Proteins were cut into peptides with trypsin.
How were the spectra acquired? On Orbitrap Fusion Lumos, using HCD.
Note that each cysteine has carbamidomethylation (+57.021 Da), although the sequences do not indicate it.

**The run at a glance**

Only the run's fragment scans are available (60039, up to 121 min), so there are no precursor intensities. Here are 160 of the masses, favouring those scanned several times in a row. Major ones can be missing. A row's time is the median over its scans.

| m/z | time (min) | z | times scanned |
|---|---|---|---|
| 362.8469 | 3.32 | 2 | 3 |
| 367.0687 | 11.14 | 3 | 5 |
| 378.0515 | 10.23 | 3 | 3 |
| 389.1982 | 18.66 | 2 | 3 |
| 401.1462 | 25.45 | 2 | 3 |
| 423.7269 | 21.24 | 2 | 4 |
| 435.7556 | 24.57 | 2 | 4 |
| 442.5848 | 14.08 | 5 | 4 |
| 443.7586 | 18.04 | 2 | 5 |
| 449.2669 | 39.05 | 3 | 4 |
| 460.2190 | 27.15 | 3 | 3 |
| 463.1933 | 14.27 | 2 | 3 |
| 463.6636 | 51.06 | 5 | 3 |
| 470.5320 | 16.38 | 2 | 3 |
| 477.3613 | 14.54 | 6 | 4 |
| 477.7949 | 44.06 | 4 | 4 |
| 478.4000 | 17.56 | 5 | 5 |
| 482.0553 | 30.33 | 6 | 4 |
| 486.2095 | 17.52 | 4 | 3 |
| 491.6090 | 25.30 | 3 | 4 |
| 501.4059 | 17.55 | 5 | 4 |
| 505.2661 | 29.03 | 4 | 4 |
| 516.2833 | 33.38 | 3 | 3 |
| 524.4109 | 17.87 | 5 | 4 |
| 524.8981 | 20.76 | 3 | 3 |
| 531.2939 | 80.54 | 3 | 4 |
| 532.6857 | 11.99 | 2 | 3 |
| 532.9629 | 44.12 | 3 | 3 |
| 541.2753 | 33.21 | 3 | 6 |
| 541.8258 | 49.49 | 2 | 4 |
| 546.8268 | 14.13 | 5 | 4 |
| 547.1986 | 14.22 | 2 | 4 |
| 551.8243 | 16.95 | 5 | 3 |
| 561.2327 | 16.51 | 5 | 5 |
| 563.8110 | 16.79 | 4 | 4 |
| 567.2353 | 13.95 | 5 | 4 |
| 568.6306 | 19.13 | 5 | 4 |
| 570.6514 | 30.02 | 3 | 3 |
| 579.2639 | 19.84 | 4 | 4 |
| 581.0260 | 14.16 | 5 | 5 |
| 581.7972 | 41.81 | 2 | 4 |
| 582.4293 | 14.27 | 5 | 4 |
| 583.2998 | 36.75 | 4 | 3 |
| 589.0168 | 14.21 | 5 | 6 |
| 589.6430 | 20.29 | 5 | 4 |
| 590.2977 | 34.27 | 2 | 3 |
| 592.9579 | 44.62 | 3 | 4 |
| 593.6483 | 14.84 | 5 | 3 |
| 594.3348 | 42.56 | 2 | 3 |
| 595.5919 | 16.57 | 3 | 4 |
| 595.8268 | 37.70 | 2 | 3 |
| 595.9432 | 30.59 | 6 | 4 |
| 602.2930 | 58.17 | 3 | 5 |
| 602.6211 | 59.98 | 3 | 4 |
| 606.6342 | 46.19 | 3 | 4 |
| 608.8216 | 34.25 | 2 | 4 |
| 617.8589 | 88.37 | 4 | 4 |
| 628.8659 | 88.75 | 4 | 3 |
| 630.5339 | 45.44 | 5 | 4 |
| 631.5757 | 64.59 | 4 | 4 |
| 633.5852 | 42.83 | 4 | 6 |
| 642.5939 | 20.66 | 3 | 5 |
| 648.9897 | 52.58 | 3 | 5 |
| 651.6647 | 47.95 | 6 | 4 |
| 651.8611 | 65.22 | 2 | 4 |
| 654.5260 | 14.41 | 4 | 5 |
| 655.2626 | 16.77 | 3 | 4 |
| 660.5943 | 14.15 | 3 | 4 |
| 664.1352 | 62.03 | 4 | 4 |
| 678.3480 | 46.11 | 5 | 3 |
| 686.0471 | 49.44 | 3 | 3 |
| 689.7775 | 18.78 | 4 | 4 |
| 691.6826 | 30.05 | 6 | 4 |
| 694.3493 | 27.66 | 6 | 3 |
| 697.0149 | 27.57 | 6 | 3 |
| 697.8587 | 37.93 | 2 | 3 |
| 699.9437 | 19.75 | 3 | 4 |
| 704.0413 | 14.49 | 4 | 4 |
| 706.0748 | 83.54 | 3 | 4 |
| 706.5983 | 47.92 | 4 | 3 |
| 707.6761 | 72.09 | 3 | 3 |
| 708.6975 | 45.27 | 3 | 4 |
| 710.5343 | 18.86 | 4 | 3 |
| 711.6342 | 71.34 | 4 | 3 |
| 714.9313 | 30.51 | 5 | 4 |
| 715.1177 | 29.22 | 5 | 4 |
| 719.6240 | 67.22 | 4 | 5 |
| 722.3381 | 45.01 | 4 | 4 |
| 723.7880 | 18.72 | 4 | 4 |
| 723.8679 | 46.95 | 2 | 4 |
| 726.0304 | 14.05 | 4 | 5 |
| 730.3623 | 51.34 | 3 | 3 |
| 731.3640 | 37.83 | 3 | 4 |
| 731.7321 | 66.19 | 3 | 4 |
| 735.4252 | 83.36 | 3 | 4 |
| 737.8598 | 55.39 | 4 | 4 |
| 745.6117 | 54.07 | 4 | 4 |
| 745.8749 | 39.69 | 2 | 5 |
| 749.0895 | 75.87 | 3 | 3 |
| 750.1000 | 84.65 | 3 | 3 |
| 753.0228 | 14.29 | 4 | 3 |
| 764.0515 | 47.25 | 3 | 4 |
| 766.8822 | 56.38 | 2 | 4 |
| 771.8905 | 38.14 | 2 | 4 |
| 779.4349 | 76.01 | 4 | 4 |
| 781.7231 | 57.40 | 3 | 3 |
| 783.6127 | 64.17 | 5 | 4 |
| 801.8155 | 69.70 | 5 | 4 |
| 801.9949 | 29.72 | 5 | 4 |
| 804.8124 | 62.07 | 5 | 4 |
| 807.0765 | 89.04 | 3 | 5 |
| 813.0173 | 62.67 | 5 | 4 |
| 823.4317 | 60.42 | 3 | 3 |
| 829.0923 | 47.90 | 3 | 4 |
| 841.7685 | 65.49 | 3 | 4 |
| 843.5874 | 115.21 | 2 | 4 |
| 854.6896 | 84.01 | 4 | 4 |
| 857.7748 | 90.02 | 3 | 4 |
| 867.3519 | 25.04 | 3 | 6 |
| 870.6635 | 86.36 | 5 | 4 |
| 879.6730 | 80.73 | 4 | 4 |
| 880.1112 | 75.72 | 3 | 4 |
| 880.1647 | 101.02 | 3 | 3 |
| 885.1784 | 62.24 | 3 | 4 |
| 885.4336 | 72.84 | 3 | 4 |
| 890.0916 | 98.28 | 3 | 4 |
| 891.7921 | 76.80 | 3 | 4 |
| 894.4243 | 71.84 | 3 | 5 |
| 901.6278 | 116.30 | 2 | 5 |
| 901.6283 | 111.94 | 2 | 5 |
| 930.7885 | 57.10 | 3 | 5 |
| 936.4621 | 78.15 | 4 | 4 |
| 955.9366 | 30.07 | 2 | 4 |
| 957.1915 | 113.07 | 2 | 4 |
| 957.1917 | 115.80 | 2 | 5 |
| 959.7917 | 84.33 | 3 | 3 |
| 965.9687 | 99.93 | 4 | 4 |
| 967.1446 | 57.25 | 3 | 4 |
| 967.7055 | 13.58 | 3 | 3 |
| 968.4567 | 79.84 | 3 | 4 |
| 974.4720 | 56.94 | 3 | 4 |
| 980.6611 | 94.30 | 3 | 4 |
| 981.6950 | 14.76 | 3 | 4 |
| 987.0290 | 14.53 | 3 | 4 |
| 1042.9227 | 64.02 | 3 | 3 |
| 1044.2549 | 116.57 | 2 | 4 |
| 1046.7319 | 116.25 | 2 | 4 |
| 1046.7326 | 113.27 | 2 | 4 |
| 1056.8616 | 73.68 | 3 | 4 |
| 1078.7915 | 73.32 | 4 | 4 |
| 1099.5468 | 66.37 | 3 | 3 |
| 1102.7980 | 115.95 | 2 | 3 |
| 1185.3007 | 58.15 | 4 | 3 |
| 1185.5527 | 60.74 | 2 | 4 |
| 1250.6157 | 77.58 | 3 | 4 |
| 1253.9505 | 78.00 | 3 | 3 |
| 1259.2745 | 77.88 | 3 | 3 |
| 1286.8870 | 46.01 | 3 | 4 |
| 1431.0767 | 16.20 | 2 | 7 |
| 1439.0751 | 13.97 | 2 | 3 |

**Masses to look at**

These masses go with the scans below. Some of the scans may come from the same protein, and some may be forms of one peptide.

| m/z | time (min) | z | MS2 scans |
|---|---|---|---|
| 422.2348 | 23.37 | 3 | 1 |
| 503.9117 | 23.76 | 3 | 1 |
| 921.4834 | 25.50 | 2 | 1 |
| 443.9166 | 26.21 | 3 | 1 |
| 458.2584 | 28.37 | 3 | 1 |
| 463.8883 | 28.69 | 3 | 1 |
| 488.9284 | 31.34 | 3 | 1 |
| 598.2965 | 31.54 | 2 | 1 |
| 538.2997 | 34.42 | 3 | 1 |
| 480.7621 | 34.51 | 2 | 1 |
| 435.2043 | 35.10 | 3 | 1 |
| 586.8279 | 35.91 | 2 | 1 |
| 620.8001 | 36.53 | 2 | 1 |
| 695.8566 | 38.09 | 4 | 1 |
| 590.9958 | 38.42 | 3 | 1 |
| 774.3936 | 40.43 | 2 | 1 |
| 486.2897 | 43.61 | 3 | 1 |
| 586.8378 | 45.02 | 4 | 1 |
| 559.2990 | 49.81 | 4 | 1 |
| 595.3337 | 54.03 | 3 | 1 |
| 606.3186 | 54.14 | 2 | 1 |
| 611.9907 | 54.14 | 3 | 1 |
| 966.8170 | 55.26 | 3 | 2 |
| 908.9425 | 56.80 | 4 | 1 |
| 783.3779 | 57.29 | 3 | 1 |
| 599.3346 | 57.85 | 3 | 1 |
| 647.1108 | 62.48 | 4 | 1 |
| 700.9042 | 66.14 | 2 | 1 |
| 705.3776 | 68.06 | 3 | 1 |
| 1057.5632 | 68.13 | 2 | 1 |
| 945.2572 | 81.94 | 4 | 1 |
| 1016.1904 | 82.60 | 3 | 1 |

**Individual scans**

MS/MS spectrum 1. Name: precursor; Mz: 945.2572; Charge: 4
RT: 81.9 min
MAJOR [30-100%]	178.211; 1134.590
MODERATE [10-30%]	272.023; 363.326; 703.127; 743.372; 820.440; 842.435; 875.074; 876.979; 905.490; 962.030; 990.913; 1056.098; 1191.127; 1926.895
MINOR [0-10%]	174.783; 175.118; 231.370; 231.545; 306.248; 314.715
Matched peaks:
175.118  y_1 +R
820.440  y_15^2
876.979  y_16^2 +L
905.490  y_17^2 +G
962.030  y_18^2 +I
1134.590  y_21^2 +SEE
1191.127  y_22^2 +I
743.372  b_7
842.435  b_8 +V
Peptide: AMLQDIAVLTGGQVISEEIGLSLETATLEHLGNAKR
Certainty: fairly confident, 90%

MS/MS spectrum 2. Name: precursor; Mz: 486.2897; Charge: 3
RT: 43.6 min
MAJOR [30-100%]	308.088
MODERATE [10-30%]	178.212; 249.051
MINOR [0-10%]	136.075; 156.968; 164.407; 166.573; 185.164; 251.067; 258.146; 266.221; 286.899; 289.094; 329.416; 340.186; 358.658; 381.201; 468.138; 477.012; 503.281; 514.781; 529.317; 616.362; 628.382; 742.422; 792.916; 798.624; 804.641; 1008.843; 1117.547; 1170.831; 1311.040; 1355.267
Matched peaks:
503.281  y_5
616.362  y_6 +L
529.317  b_5
628.382  b_6 +V
742.422  b_7 +N
Peptide: KMLVGVNVLADAVK
Certainty: fairly confident, 90%

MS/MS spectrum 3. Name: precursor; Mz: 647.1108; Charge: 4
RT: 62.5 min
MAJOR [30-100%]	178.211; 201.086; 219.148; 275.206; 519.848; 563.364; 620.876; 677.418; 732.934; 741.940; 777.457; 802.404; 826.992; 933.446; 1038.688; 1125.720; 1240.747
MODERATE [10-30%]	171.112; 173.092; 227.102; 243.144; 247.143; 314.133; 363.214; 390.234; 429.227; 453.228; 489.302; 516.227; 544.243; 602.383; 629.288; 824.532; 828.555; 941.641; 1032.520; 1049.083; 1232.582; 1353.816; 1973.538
Matched peaks:
275.206  y_2 +KK
390.234  y_3 +D
489.302  y_4 +V
602.383  y_5 +L
828.555  y_7 +LL
941.641  y_8 +L
1240.747  y_11 +EGP(ox)
620.876  y_11^2
1353.816  y_12 +L
677.418  y_12^2
741.940  y_13^2 +E
777.457  y_14^2 +A
826.992  y_15^2 +V
247.143  b_2 +FV
802.404  b_7
933.446  b_8 +M
1032.520  b_9 +V
1232.582  b_11 +AE
732.934  y_13-H2O^2
219.148  a_2
171.112  internal-VA
173.092  internal-AE-CO
201.086  internal-AE
243.144  internal-NK
314.133  internal-PDT
544.243  internal-PDTMV
Peptide: FVNKPDTMVAELEGP(ox)LLLLVDKK
Certainty: confident, 99%

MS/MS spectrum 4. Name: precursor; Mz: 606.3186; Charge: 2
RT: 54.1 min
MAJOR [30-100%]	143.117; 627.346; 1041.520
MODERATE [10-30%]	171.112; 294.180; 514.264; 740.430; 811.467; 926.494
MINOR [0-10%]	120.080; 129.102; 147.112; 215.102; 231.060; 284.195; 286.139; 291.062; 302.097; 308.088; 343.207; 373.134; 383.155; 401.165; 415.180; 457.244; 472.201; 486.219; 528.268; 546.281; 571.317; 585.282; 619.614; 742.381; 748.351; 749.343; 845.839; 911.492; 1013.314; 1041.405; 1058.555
Matched peaks:
147.112  y_1 +K
294.180  y_2 +F
457.244  y_3 +Y
627.346  y_5 +VA
740.430  y_6 +I
811.467  y_7 +A
926.494  y_8 +D
1041.520  y_9 +D
171.112  b_2 +AV
286.139  b_3 +D
401.165  b_4 +D
472.201  b_5 +A
585.282  b_6 +I
129.102  y_1-H2O
383.155  b_4-H2O
143.117  a_2
215.102  internal-VD
231.060  internal-DD
284.195  internal-AIV
302.097  internal-DDA
415.180  internal-DDAI
120.080  imm F
Peptide: AVDDAIVAYFK
Certainty: confident, 99%

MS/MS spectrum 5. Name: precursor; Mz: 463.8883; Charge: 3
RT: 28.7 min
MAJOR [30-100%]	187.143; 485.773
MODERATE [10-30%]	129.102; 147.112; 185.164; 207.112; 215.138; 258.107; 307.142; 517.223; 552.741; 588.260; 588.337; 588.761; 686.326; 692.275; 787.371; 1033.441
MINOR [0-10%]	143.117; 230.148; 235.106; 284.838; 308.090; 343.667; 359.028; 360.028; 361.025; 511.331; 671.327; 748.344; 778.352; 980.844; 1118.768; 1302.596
Matched peaks:
147.112  y_1 +K
307.142  y_2 +C
686.326  y_5 +HEI
343.667  y_5^2
787.371  y_6 +T
1033.441  y_8 +DM
517.223  y_8^2
552.741  y_9^2 +A
588.260  y_10^2 +A
215.138  b_2 +TL
129.102  y_1-H2O
187.143  a_2
258.107  internal-AAD
588.761  y_10^2+i
Peptide: TLAADMTHEICK
Certainty: confident, 99%

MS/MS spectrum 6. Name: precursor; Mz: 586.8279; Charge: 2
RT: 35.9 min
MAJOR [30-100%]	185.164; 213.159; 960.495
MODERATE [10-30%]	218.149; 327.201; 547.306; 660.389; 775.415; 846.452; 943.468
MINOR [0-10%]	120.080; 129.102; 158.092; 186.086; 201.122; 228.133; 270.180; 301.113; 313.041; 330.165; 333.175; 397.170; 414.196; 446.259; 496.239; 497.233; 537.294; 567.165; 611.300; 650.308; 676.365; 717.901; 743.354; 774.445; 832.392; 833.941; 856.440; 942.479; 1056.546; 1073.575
Matched peaks:
218.149  y_2 +AK
846.452  y_7
960.495  y_8 +N
213.159  b_2 +LV
327.201  b_3 +N
129.102  y_1-H2O
201.122  y_2-NH3
942.479  y_8-H2O
943.468  y_8-NH3
185.164  a_2
Peptide: LVNEEELKAK
Certainty: leaning, 80%
Not ruled out: VLNEEELKAK (doubtful, 10%)
Two adjacent residues could be the other way round.

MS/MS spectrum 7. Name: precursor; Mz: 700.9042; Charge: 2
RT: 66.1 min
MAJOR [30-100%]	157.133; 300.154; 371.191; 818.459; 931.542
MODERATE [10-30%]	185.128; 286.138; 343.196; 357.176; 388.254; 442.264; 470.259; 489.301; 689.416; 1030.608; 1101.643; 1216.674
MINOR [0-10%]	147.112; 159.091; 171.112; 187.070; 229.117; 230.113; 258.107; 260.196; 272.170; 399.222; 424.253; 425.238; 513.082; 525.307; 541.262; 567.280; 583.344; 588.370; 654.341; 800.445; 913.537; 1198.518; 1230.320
Matched peaks: nothing assigned
Peptide: unassigned

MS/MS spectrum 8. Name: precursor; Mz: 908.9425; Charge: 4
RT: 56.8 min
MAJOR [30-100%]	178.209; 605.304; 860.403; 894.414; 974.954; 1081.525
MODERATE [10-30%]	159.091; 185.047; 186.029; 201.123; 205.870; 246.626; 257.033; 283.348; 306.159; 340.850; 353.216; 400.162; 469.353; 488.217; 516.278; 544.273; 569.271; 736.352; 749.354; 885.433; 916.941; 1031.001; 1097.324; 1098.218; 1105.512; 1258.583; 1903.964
Matched peaks:
605.304  y_5
860.403  y_15^2
916.941  y_16^2 +I
1031.001  y_18^2 +ID
1081.525  y_19^2 +T
885.433  b_8
1258.583  b_11 +PFE
736.352  b_13^2 +NV
306.159  b_6-NH3^2
201.123  a_2
Peptide: EVDGVKQEPFENVTIDIPEESQGKVMEEMGLR
Certainty: tentative, 60%

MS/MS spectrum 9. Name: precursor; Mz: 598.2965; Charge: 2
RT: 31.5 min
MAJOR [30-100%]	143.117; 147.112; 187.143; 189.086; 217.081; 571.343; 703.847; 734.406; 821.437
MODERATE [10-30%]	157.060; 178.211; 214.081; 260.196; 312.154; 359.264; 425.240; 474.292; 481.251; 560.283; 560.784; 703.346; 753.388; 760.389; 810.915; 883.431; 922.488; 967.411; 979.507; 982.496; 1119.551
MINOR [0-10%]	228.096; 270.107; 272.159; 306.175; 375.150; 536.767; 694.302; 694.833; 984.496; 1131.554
Matched peaks:
147.112  y_1 +K
260.196  y_2 +L
359.264  y_3 +V
474.292  y_4 +D
821.437  y_7 +FEA
979.507  y_9 +AS
217.081  b_2 +TD
375.150  b_4 +AS
481.251  y_9-H2O^2
270.107  b_3-H2O
189.086  a_2
Peptide: TDASFEADVLK
Certainty: confident, 99%

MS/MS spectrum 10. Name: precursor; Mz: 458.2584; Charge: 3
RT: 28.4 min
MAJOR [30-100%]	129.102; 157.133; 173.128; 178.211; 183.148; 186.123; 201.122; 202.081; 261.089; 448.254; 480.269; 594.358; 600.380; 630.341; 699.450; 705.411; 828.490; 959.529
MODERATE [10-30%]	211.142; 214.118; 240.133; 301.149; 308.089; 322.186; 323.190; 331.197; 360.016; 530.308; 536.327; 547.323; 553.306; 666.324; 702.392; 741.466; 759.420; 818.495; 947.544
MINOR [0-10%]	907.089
Matched peaks:
600.380  y_5
699.450  y_6 +V
828.490  y_7 +E
959.529  y_8 +M
480.269  y_8^2
630.341  y_11^2 +SNV
201.122  b_2 +LS
129.102  y_1-H2O
173.128  a_2
301.149  internal-SNV
Peptide: LSNVMEVPRVTK
Certainty: confident, 99%

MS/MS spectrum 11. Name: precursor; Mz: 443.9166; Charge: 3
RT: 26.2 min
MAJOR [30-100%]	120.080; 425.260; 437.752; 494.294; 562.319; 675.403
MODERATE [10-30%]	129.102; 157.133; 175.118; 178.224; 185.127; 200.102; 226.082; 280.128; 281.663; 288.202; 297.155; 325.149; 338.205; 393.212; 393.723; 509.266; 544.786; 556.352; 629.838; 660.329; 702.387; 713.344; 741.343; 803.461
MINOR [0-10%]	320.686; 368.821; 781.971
Matched peaks:
175.118  y_1 +R
288.202  y_2 +L
425.260  y_3 +H
562.319  y_4 +H
281.663  y_4^2
675.403  y_5 +L
338.205  y_5^2
803.461  y_6 +Q
437.752  y_7^2 +A
494.294  y_8^2 +I
393.723  y_6-NH3^2
226.082  b_2-H2O
325.149  b_3-H2O
509.266  b_5-H2O
157.133  internal-IA-CO
185.127  internal-IA
200.102  internal-AQ
Peptide: ENVIAQLHHLR
Certainty: confident, 99%

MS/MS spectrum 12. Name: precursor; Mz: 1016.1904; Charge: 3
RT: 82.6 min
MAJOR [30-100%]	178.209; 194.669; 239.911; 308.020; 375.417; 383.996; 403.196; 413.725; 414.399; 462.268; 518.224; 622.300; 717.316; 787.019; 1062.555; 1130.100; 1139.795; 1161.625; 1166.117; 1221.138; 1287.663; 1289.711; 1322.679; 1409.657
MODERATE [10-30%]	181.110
Matched peaks:
462.268  y_4
622.300  y_5 +C
1062.555  y_9
1161.625  y_10 +V
1289.711  y_11 +K
1130.100  y_21^2
1322.679  y_25^2
403.196  b_4
717.316  b_7 +ADQ
1221.138  y_23-NH3^2
518.224  internal-PSFAD
Peptide: APSFADQAGGNDLLETGIKVIDLVCPFAK
Certainty: fairly confident, 90%

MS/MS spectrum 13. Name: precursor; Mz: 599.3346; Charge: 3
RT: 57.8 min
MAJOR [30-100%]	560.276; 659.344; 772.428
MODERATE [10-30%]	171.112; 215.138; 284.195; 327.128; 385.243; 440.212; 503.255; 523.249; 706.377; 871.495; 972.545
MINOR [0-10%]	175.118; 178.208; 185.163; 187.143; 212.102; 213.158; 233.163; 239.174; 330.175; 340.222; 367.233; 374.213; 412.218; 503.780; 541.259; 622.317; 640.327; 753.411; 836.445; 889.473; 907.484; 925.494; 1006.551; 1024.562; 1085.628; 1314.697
Matched peaks: nothing assigned
Peptide: no confident match

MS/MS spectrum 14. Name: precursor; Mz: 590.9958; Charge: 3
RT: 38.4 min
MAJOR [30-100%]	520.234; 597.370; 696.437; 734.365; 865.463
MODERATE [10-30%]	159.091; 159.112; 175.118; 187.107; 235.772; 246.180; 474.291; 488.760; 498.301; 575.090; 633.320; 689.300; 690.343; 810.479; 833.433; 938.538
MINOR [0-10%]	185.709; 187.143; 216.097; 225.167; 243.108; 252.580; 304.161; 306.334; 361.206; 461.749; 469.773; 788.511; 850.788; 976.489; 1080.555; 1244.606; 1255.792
Matched peaks:
175.118  y_1 +R
304.161  y_2 +E
520.234  y_4 +SE
633.320  y_5 +I
734.365  y_6 +T
833.433  y_7 +V
498.301  b_4
597.370  b_5 +V
696.437  b_6 +V
810.479  b_7 +N
938.538  b_8 +Q
469.773  b_8^2
243.108  internal-NQ
Peptide: R(me)LDVVVNQVTISEER
Certainty: tentative, 45%
Not ruled out: RLD(me)VVVNQVTISEER (tentative, 40%)
Same sequence; the site is what is uncertain.

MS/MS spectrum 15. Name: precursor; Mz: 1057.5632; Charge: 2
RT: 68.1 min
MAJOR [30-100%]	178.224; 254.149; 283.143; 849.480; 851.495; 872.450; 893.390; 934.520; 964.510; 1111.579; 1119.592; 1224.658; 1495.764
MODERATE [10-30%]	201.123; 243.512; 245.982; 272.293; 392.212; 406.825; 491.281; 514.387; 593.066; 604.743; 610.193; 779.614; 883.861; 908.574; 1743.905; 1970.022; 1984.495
Matched peaks:
849.480  y_7
964.510  y_8 +D
1111.579  y_9 +F
1224.658  y_10 +L
1495.764  y_13 +GDV
1743.905  y_15 +TF
872.450  y_15^2
254.149  b_3-H2O
Peptide: GTLVTFGDVLFDFNKAELK
Certainty: fairly confident, 90%

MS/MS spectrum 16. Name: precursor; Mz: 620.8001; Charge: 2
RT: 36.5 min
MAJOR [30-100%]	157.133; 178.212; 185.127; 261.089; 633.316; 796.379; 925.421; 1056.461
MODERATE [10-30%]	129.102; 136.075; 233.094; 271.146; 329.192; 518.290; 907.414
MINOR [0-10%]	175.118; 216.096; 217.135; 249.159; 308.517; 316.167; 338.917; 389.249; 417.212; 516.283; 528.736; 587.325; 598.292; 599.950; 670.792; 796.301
Matched peaks:
175.118  y_1 +R
389.249  y_3 +TL
518.290  y_4 +E
633.316  y_5 +D
796.379  y_6 +Y
925.421  y_7 +E
1056.461  y_8 +M
528.736  y_8^2
185.127  b_2 +AL
316.167  b_3 +M
907.414  y_7-H2O
157.133  a_2
233.094  internal-ME-CO
261.089  internal-ME
136.075  imm Y
Peptide: ALMEYDETLR
Certainty: confident, 99%

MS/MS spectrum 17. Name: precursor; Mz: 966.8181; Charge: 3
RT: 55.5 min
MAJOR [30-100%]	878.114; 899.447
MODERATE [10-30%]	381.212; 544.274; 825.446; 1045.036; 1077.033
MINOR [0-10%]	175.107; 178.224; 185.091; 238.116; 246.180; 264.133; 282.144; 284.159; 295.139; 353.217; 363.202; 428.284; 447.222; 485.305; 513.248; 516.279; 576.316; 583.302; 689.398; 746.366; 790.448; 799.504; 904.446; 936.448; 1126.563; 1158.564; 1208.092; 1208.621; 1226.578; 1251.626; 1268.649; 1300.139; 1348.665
Matched peaks: nothing assigned
Peptide: none found

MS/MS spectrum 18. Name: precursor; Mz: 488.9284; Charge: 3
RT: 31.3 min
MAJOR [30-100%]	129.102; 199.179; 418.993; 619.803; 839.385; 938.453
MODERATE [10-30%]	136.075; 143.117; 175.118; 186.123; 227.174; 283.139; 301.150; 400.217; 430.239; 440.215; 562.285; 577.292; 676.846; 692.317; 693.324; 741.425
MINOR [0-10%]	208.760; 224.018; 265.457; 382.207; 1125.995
Matched peaks:
175.118  y_1 +R
577.292  y_5
692.317  y_6 +D
839.385  y_7 +F
938.453  y_8 +V
562.285  y_10^2 +GK
619.803  y_11^2 +D
227.174  b_2 +LI
199.179  a_2
186.123  internal-GK
301.150  internal-DGK
400.217  internal-DGKV
Peptide: LIDGKVFDSSVER
Certainty: confident, 99%

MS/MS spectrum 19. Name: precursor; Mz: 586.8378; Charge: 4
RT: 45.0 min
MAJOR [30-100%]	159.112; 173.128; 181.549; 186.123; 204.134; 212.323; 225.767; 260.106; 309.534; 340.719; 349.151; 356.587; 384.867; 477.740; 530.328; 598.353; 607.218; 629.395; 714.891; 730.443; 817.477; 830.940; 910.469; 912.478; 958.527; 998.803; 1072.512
Matched peaks:
204.134  y_2 +GK
159.112  y_3^2 +L
530.328  y_5 +NV
629.395  y_6 +V
730.443  y_7 +T
817.477  y_8 +S
598.353  b_6
958.527  b_9 +FNV
714.891  b_13^2
186.123  y_2-H2O
Peptide: KAVEGLFNVKVENVSTVNVLGK
Certainty: fairly confident, 90%

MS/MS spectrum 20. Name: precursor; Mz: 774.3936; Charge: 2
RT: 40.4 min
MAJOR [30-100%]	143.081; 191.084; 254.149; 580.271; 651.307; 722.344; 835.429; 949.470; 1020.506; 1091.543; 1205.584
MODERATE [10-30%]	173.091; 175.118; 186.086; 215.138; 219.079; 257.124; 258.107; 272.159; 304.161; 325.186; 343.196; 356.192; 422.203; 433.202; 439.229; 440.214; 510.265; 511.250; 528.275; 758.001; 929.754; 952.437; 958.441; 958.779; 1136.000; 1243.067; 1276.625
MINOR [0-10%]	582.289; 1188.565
Matched peaks:
175.118  y_1 +R
304.161  y_2 +E
433.202  y_3 +E
580.271  y_4 +F
651.307  y_5 +A
722.344  y_6 +A
835.429  y_7 +L
949.470  y_8 +N
1020.506  y_9 +A
1091.543  y_10 +A
1205.584  y_11 +N
1276.625  y_12 +A
173.091  b_2 +AT
272.159  b_3 +V
343.196  b_4 +A
528.275  b_6 +NA
1188.565  y_11-NH3
254.149  b_3-H2O
325.186  b_4-H2O
439.229  b_5-H2O
440.214  b_5-NH3
510.265  b_6-H2O
511.250  b_6-NH3
582.289  b_7-NH3
143.081  internal-AA
186.086  internal-AN
257.124  internal-ANA
356.192  internal-VANA
Peptide: ATVANAANLAAFEER
Certainty: confident, 99%

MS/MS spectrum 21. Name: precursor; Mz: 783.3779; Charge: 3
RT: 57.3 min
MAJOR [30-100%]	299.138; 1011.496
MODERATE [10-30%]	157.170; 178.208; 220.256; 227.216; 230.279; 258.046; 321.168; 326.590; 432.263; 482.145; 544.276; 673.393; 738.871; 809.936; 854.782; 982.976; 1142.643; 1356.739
Matched peaks:
673.393  y_6
1142.643  y_10
1356.739  y_12 +DV
809.936  y_14^2 +YV
982.976  y_17^2 +GCE
1011.496  y_18^2 +G
299.138  a_2
Peptide: YYGGCEYVDVVEQLAIDRAK
Certainty: fairly confident, 90%

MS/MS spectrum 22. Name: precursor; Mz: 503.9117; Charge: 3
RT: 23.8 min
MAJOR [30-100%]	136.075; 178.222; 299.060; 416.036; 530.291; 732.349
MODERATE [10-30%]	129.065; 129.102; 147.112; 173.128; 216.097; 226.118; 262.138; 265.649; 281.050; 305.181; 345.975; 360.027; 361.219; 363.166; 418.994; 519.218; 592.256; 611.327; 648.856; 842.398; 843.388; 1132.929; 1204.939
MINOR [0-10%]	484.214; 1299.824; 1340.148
Matched peaks:
147.112  y_1 +K
305.181  y_3 +AS
530.291  y_5 +PQ
265.649  y_5^2
732.349  y_7 +SD
216.097  b_2 +TN
363.166  b_3 +F
129.102  y_1-H2O
842.398  y_8-H2O
843.388  y_8-NH3
519.218  b_5-H2O
226.118  internal-PQ
Peptide: TNFSSLQSDPQASK
Certainty: fairly confident, 90%

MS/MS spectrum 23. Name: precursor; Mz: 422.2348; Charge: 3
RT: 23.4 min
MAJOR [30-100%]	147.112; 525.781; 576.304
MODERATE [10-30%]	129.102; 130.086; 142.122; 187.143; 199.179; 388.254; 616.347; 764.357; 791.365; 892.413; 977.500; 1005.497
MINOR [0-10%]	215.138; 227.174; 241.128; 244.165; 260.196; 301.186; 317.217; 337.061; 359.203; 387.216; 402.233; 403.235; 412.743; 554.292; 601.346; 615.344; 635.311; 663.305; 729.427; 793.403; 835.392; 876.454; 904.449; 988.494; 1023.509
Matched peaks:
147.112  y_1 +K
260.196  y_2 +L
317.217  y_3 +G
388.254  y_4 +A
793.403  y_7 +FEE
525.781  y_9^2 +TR
576.304  y_10^2 +T
215.138  b_2 +IT
1005.497  b_9
129.102  y_1-H2O
130.086  y_1-NH3
601.346  b_5-H2O
187.143  a_2
977.500  a_9
359.203  internal-TTR
Peptide: ITTRFEEAGLK
Certainty: confident, 99%

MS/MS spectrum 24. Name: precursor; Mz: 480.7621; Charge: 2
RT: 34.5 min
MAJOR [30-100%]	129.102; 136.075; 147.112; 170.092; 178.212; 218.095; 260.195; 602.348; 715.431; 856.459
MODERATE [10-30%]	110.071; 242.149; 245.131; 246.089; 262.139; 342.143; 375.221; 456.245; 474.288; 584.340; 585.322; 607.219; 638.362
Matched peaks:
147.112  y_1 +K
260.195  y_2 +L
375.221  y_3 +D
474.288  y_4 +V
602.348  y_5 +Q
715.431  y_6 +I
246.089  b_2 +NM
129.102  y_1-H2O
584.340  y_5-H2O
585.322  y_5-NH3
342.143  b_3-NH3
218.095  a_2
242.149  internal-IQ
245.131  internal-MI
456.245  internal-IQVD
Peptide: NMIQVDLK
Certainty: confident, 99%

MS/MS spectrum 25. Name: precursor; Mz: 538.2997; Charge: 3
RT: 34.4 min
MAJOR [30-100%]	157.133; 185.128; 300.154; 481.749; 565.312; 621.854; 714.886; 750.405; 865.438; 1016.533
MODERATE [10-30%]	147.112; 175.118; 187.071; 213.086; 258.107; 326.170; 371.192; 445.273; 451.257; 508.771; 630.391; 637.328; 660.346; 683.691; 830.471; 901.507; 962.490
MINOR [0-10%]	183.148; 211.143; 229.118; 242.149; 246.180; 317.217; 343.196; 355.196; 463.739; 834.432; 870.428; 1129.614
Matched peaks:
147.112  y_1 +K
246.180  y_2 +V
317.217  y_3 +A
445.273  y_5 +GA
630.391  y_7 +GK
830.471  y_9 +AE
901.507  y_10 +A
451.257  y_10^2
1016.533  y_11 +D
508.771  y_11^2
1129.614  y_12 +L
565.312  y_12^2
621.854  y_13^2 +L
714.886  y_15^2 +GE
750.405  y_16^2 +A
185.128  b_2 +LA
242.149  b_3 +G
371.192  b_4 +E
157.133  a_2
343.196  a_4
187.071  internal-GE
229.118  internal-LD
258.107  internal-AGE
300.154  internal-GEL
Peptide: LAGELLDAAEGKGAAVK
Certainty: confident, 99%

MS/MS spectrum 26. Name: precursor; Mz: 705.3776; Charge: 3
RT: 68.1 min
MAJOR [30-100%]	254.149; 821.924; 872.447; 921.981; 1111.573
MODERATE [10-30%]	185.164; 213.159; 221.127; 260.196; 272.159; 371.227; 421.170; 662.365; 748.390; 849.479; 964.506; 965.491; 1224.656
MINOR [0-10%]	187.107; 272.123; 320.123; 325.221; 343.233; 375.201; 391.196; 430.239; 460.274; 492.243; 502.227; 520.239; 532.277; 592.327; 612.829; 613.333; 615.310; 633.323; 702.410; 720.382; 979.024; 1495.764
Same neutral mass as scan 15, at another charge and at about the same time. The peaks in common include scan 15's y_7, y_8, y_9, y_10, y_13 and y_15^2.
Matched peaks:
260.196  y_2 +LK
460.274  y_4 +AE
702.410  y_6 +NK
849.479  y_7 +F
964.506  y_8 +D
1111.573  y_9 +F
1224.656  y_10 +L
612.829  y_10^2
662.365  y_11^2 +V
1495.764  y_13 +GD
748.390  y_13^2
821.924  y_14^2 +F
872.447  y_15^2 +T
921.981  y_16^2 +V
272.159  b_3 +GTL
371.227  b_4 +V
254.149  b_3-H2O
343.233  a_4
185.164  internal-LV-CO
213.159  internal-LV
272.123  internal-GDV
320.123  internal-FGD
421.170  internal-TFGD
Peptide: GTLVTFGDVLFDFNKAELK
Certainty: confident, 99%

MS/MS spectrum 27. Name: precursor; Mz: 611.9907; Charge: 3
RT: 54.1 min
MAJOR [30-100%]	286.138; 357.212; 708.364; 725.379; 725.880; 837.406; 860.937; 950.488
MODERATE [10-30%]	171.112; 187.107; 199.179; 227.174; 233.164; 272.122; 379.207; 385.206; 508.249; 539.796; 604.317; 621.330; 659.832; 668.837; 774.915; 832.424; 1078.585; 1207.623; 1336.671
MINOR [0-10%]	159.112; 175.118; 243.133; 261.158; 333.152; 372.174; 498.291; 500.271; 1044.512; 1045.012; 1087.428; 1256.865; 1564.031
Matched peaks: nothing assigned
Peptide: none found

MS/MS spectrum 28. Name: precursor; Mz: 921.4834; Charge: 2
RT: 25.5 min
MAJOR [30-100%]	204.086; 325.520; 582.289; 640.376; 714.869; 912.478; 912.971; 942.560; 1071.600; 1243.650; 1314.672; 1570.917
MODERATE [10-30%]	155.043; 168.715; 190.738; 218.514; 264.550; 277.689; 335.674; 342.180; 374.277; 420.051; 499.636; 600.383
Matched peaks:
374.277  y_3 +KVK
942.560  y_9
1071.600  y_10 +E
1243.650  y_12 +GD
714.869  y_14^2 +NA
582.289  b_6-NH3
912.478  prec-H2O^2
912.971  prec-NH3^2
Peptide: QITANAGDEPSVVADKVK
Certainty: fairly confident, 90%

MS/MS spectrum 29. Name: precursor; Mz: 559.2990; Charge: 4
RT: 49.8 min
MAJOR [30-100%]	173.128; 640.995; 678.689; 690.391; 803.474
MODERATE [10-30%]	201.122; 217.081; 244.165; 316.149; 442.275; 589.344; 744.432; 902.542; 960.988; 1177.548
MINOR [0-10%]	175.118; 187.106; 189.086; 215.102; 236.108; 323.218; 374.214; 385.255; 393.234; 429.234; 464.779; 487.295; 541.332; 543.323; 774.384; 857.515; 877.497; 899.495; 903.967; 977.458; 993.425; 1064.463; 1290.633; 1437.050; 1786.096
Matched peaks:
175.118  y_1 +R
374.214  y_3 +QA
487.295  y_4 +L
744.432  y_6 +KE
857.515  y_7 +I
464.779  y_8^2 +A
903.967  y_15^2
960.988  y_16^2 +N
640.995  y_16^3
678.689  y_17^3 +I
201.122  b_2 +SL
173.128  a_2
Peptide: SLINEYRATEEAIKELQAR
Certainty: confident, 99%

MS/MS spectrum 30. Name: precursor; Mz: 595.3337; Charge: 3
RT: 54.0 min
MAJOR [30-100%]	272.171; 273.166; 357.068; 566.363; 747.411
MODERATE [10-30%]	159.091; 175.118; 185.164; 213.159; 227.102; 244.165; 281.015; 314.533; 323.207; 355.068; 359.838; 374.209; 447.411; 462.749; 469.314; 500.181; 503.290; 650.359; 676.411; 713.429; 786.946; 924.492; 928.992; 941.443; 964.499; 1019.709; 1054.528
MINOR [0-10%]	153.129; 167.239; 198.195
Matched peaks:
175.118  y_1 +R
503.290  y_5
650.359  y_6 +F
747.411  y_7 +P
374.209  y_7^2
924.492  b_8
462.749  b_8^2
159.091  imm W
Peptide: VKNPGLWELPFGVTAR
Certainty: fairly confident, 90%

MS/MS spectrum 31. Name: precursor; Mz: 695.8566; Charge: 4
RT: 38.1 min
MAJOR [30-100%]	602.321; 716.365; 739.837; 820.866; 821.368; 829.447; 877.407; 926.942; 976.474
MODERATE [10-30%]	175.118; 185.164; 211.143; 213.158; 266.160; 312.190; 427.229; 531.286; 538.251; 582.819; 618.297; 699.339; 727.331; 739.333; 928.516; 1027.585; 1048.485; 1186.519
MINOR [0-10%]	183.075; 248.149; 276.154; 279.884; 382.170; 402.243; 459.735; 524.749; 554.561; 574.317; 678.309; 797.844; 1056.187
Matched peaks:
175.118  y_1 +R
402.243  y_3 +QV
531.286  y_4 +E
602.321  y_5 +A
716.365  y_6 +N
829.447  y_7 +I
928.516  y_8 +V
1027.585  y_9 +V
266.160  b_2 +HK
739.333  b_13^2
820.866  b_14^2 +Y
877.407  b_15^2 +I
926.942  b_16^2 +V
618.297  b_16^3
976.474  b_17^2 +V
699.339  y_6-NH3
248.149  b_2-H2O
185.164  internal-IV-CO
213.158  internal-IV
739.837  b_13^2+i
821.368  b_14^2+i
Peptide: HKPEYTPHVDTGDYIVVINAEQVR
Certainty: fairly confident, 90%

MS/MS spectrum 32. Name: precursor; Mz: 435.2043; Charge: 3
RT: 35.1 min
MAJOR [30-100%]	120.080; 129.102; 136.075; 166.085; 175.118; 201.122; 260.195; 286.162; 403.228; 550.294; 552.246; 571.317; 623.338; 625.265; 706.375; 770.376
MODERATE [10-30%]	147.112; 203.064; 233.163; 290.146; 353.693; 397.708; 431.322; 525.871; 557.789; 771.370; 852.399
Matched peaks:
175.118  y_1 +R
290.146  y_2 +D
403.228  y_3 +L
550.294  y_4 +F
203.064  b_2 +SD
166.085  b_3^2 +K
625.265  b_5 +MY
552.246  internal-KMYE
120.080  imm F
136.075  imm Y
Peptide: SDKMYEFLDR
Certainty: confident, 99%

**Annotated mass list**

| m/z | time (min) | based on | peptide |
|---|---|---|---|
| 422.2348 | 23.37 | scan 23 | ITTRFEEAGLK |
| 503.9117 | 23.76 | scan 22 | TNFSSLQSDPQASK |
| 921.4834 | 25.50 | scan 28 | QITANAGDEPSVVADKVK |
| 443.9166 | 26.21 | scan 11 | ENVIAQLHHLR |
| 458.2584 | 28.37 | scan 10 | LSNVMEVPRVTK |
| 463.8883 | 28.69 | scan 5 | TLAADMTHEICK |
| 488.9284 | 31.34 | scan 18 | LIDGKVFDSSVER |
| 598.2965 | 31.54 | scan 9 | TDASFEADVLK |
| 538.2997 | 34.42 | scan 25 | LAGELLDAAEGKGAAVK |
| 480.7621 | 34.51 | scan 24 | NMIQVDLK |
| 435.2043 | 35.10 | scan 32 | SDKMYEFLDR |
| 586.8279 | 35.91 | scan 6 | LVNEEELKAK (uncertain) |
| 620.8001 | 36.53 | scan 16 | ALMEYDETLR |
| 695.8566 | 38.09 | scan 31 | HKPEYTPHVDTGDYIVVINAEQVR |
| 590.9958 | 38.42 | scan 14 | R(me)LDVVVNQVTISEER (site uncertain) |
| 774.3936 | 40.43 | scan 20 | ATVANAANLAAFEER |
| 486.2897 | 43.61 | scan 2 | KMLVGVNVLADAVK |
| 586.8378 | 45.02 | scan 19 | KAVEGLFNVKVENVSTVNVLGK |
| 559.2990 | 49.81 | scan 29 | SLINEYRATEEAIKELQAR |
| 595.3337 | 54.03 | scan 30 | VKNPGLWELPFGVTAR |
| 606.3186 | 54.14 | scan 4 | AVDDAIVAYFK |
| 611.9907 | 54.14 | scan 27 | no label |
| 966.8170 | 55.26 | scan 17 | no label |
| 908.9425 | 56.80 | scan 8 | EVDGVKQEPFENVTIDIPEESQGKVMEEMGLR (uncertain) |
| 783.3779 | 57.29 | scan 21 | YYGGCEYVDVVEQLAIDRAK |
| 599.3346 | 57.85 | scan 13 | no label |
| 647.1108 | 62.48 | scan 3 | FVNKPDTMVAELEGP(ox)LLLLVDKK |
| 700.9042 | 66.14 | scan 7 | no label |
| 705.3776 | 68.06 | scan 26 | GTLVTFGDVLFDFNKAELK |
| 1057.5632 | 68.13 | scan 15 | GTLVTFGDVLFDFNKAELK |
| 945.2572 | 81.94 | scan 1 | AMLQDIAVLTGGQVISEEIGLSLETATLEHLGNAKR |
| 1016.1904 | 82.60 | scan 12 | APSFADQAGGNDLLETGIKVIDLVCPFAK |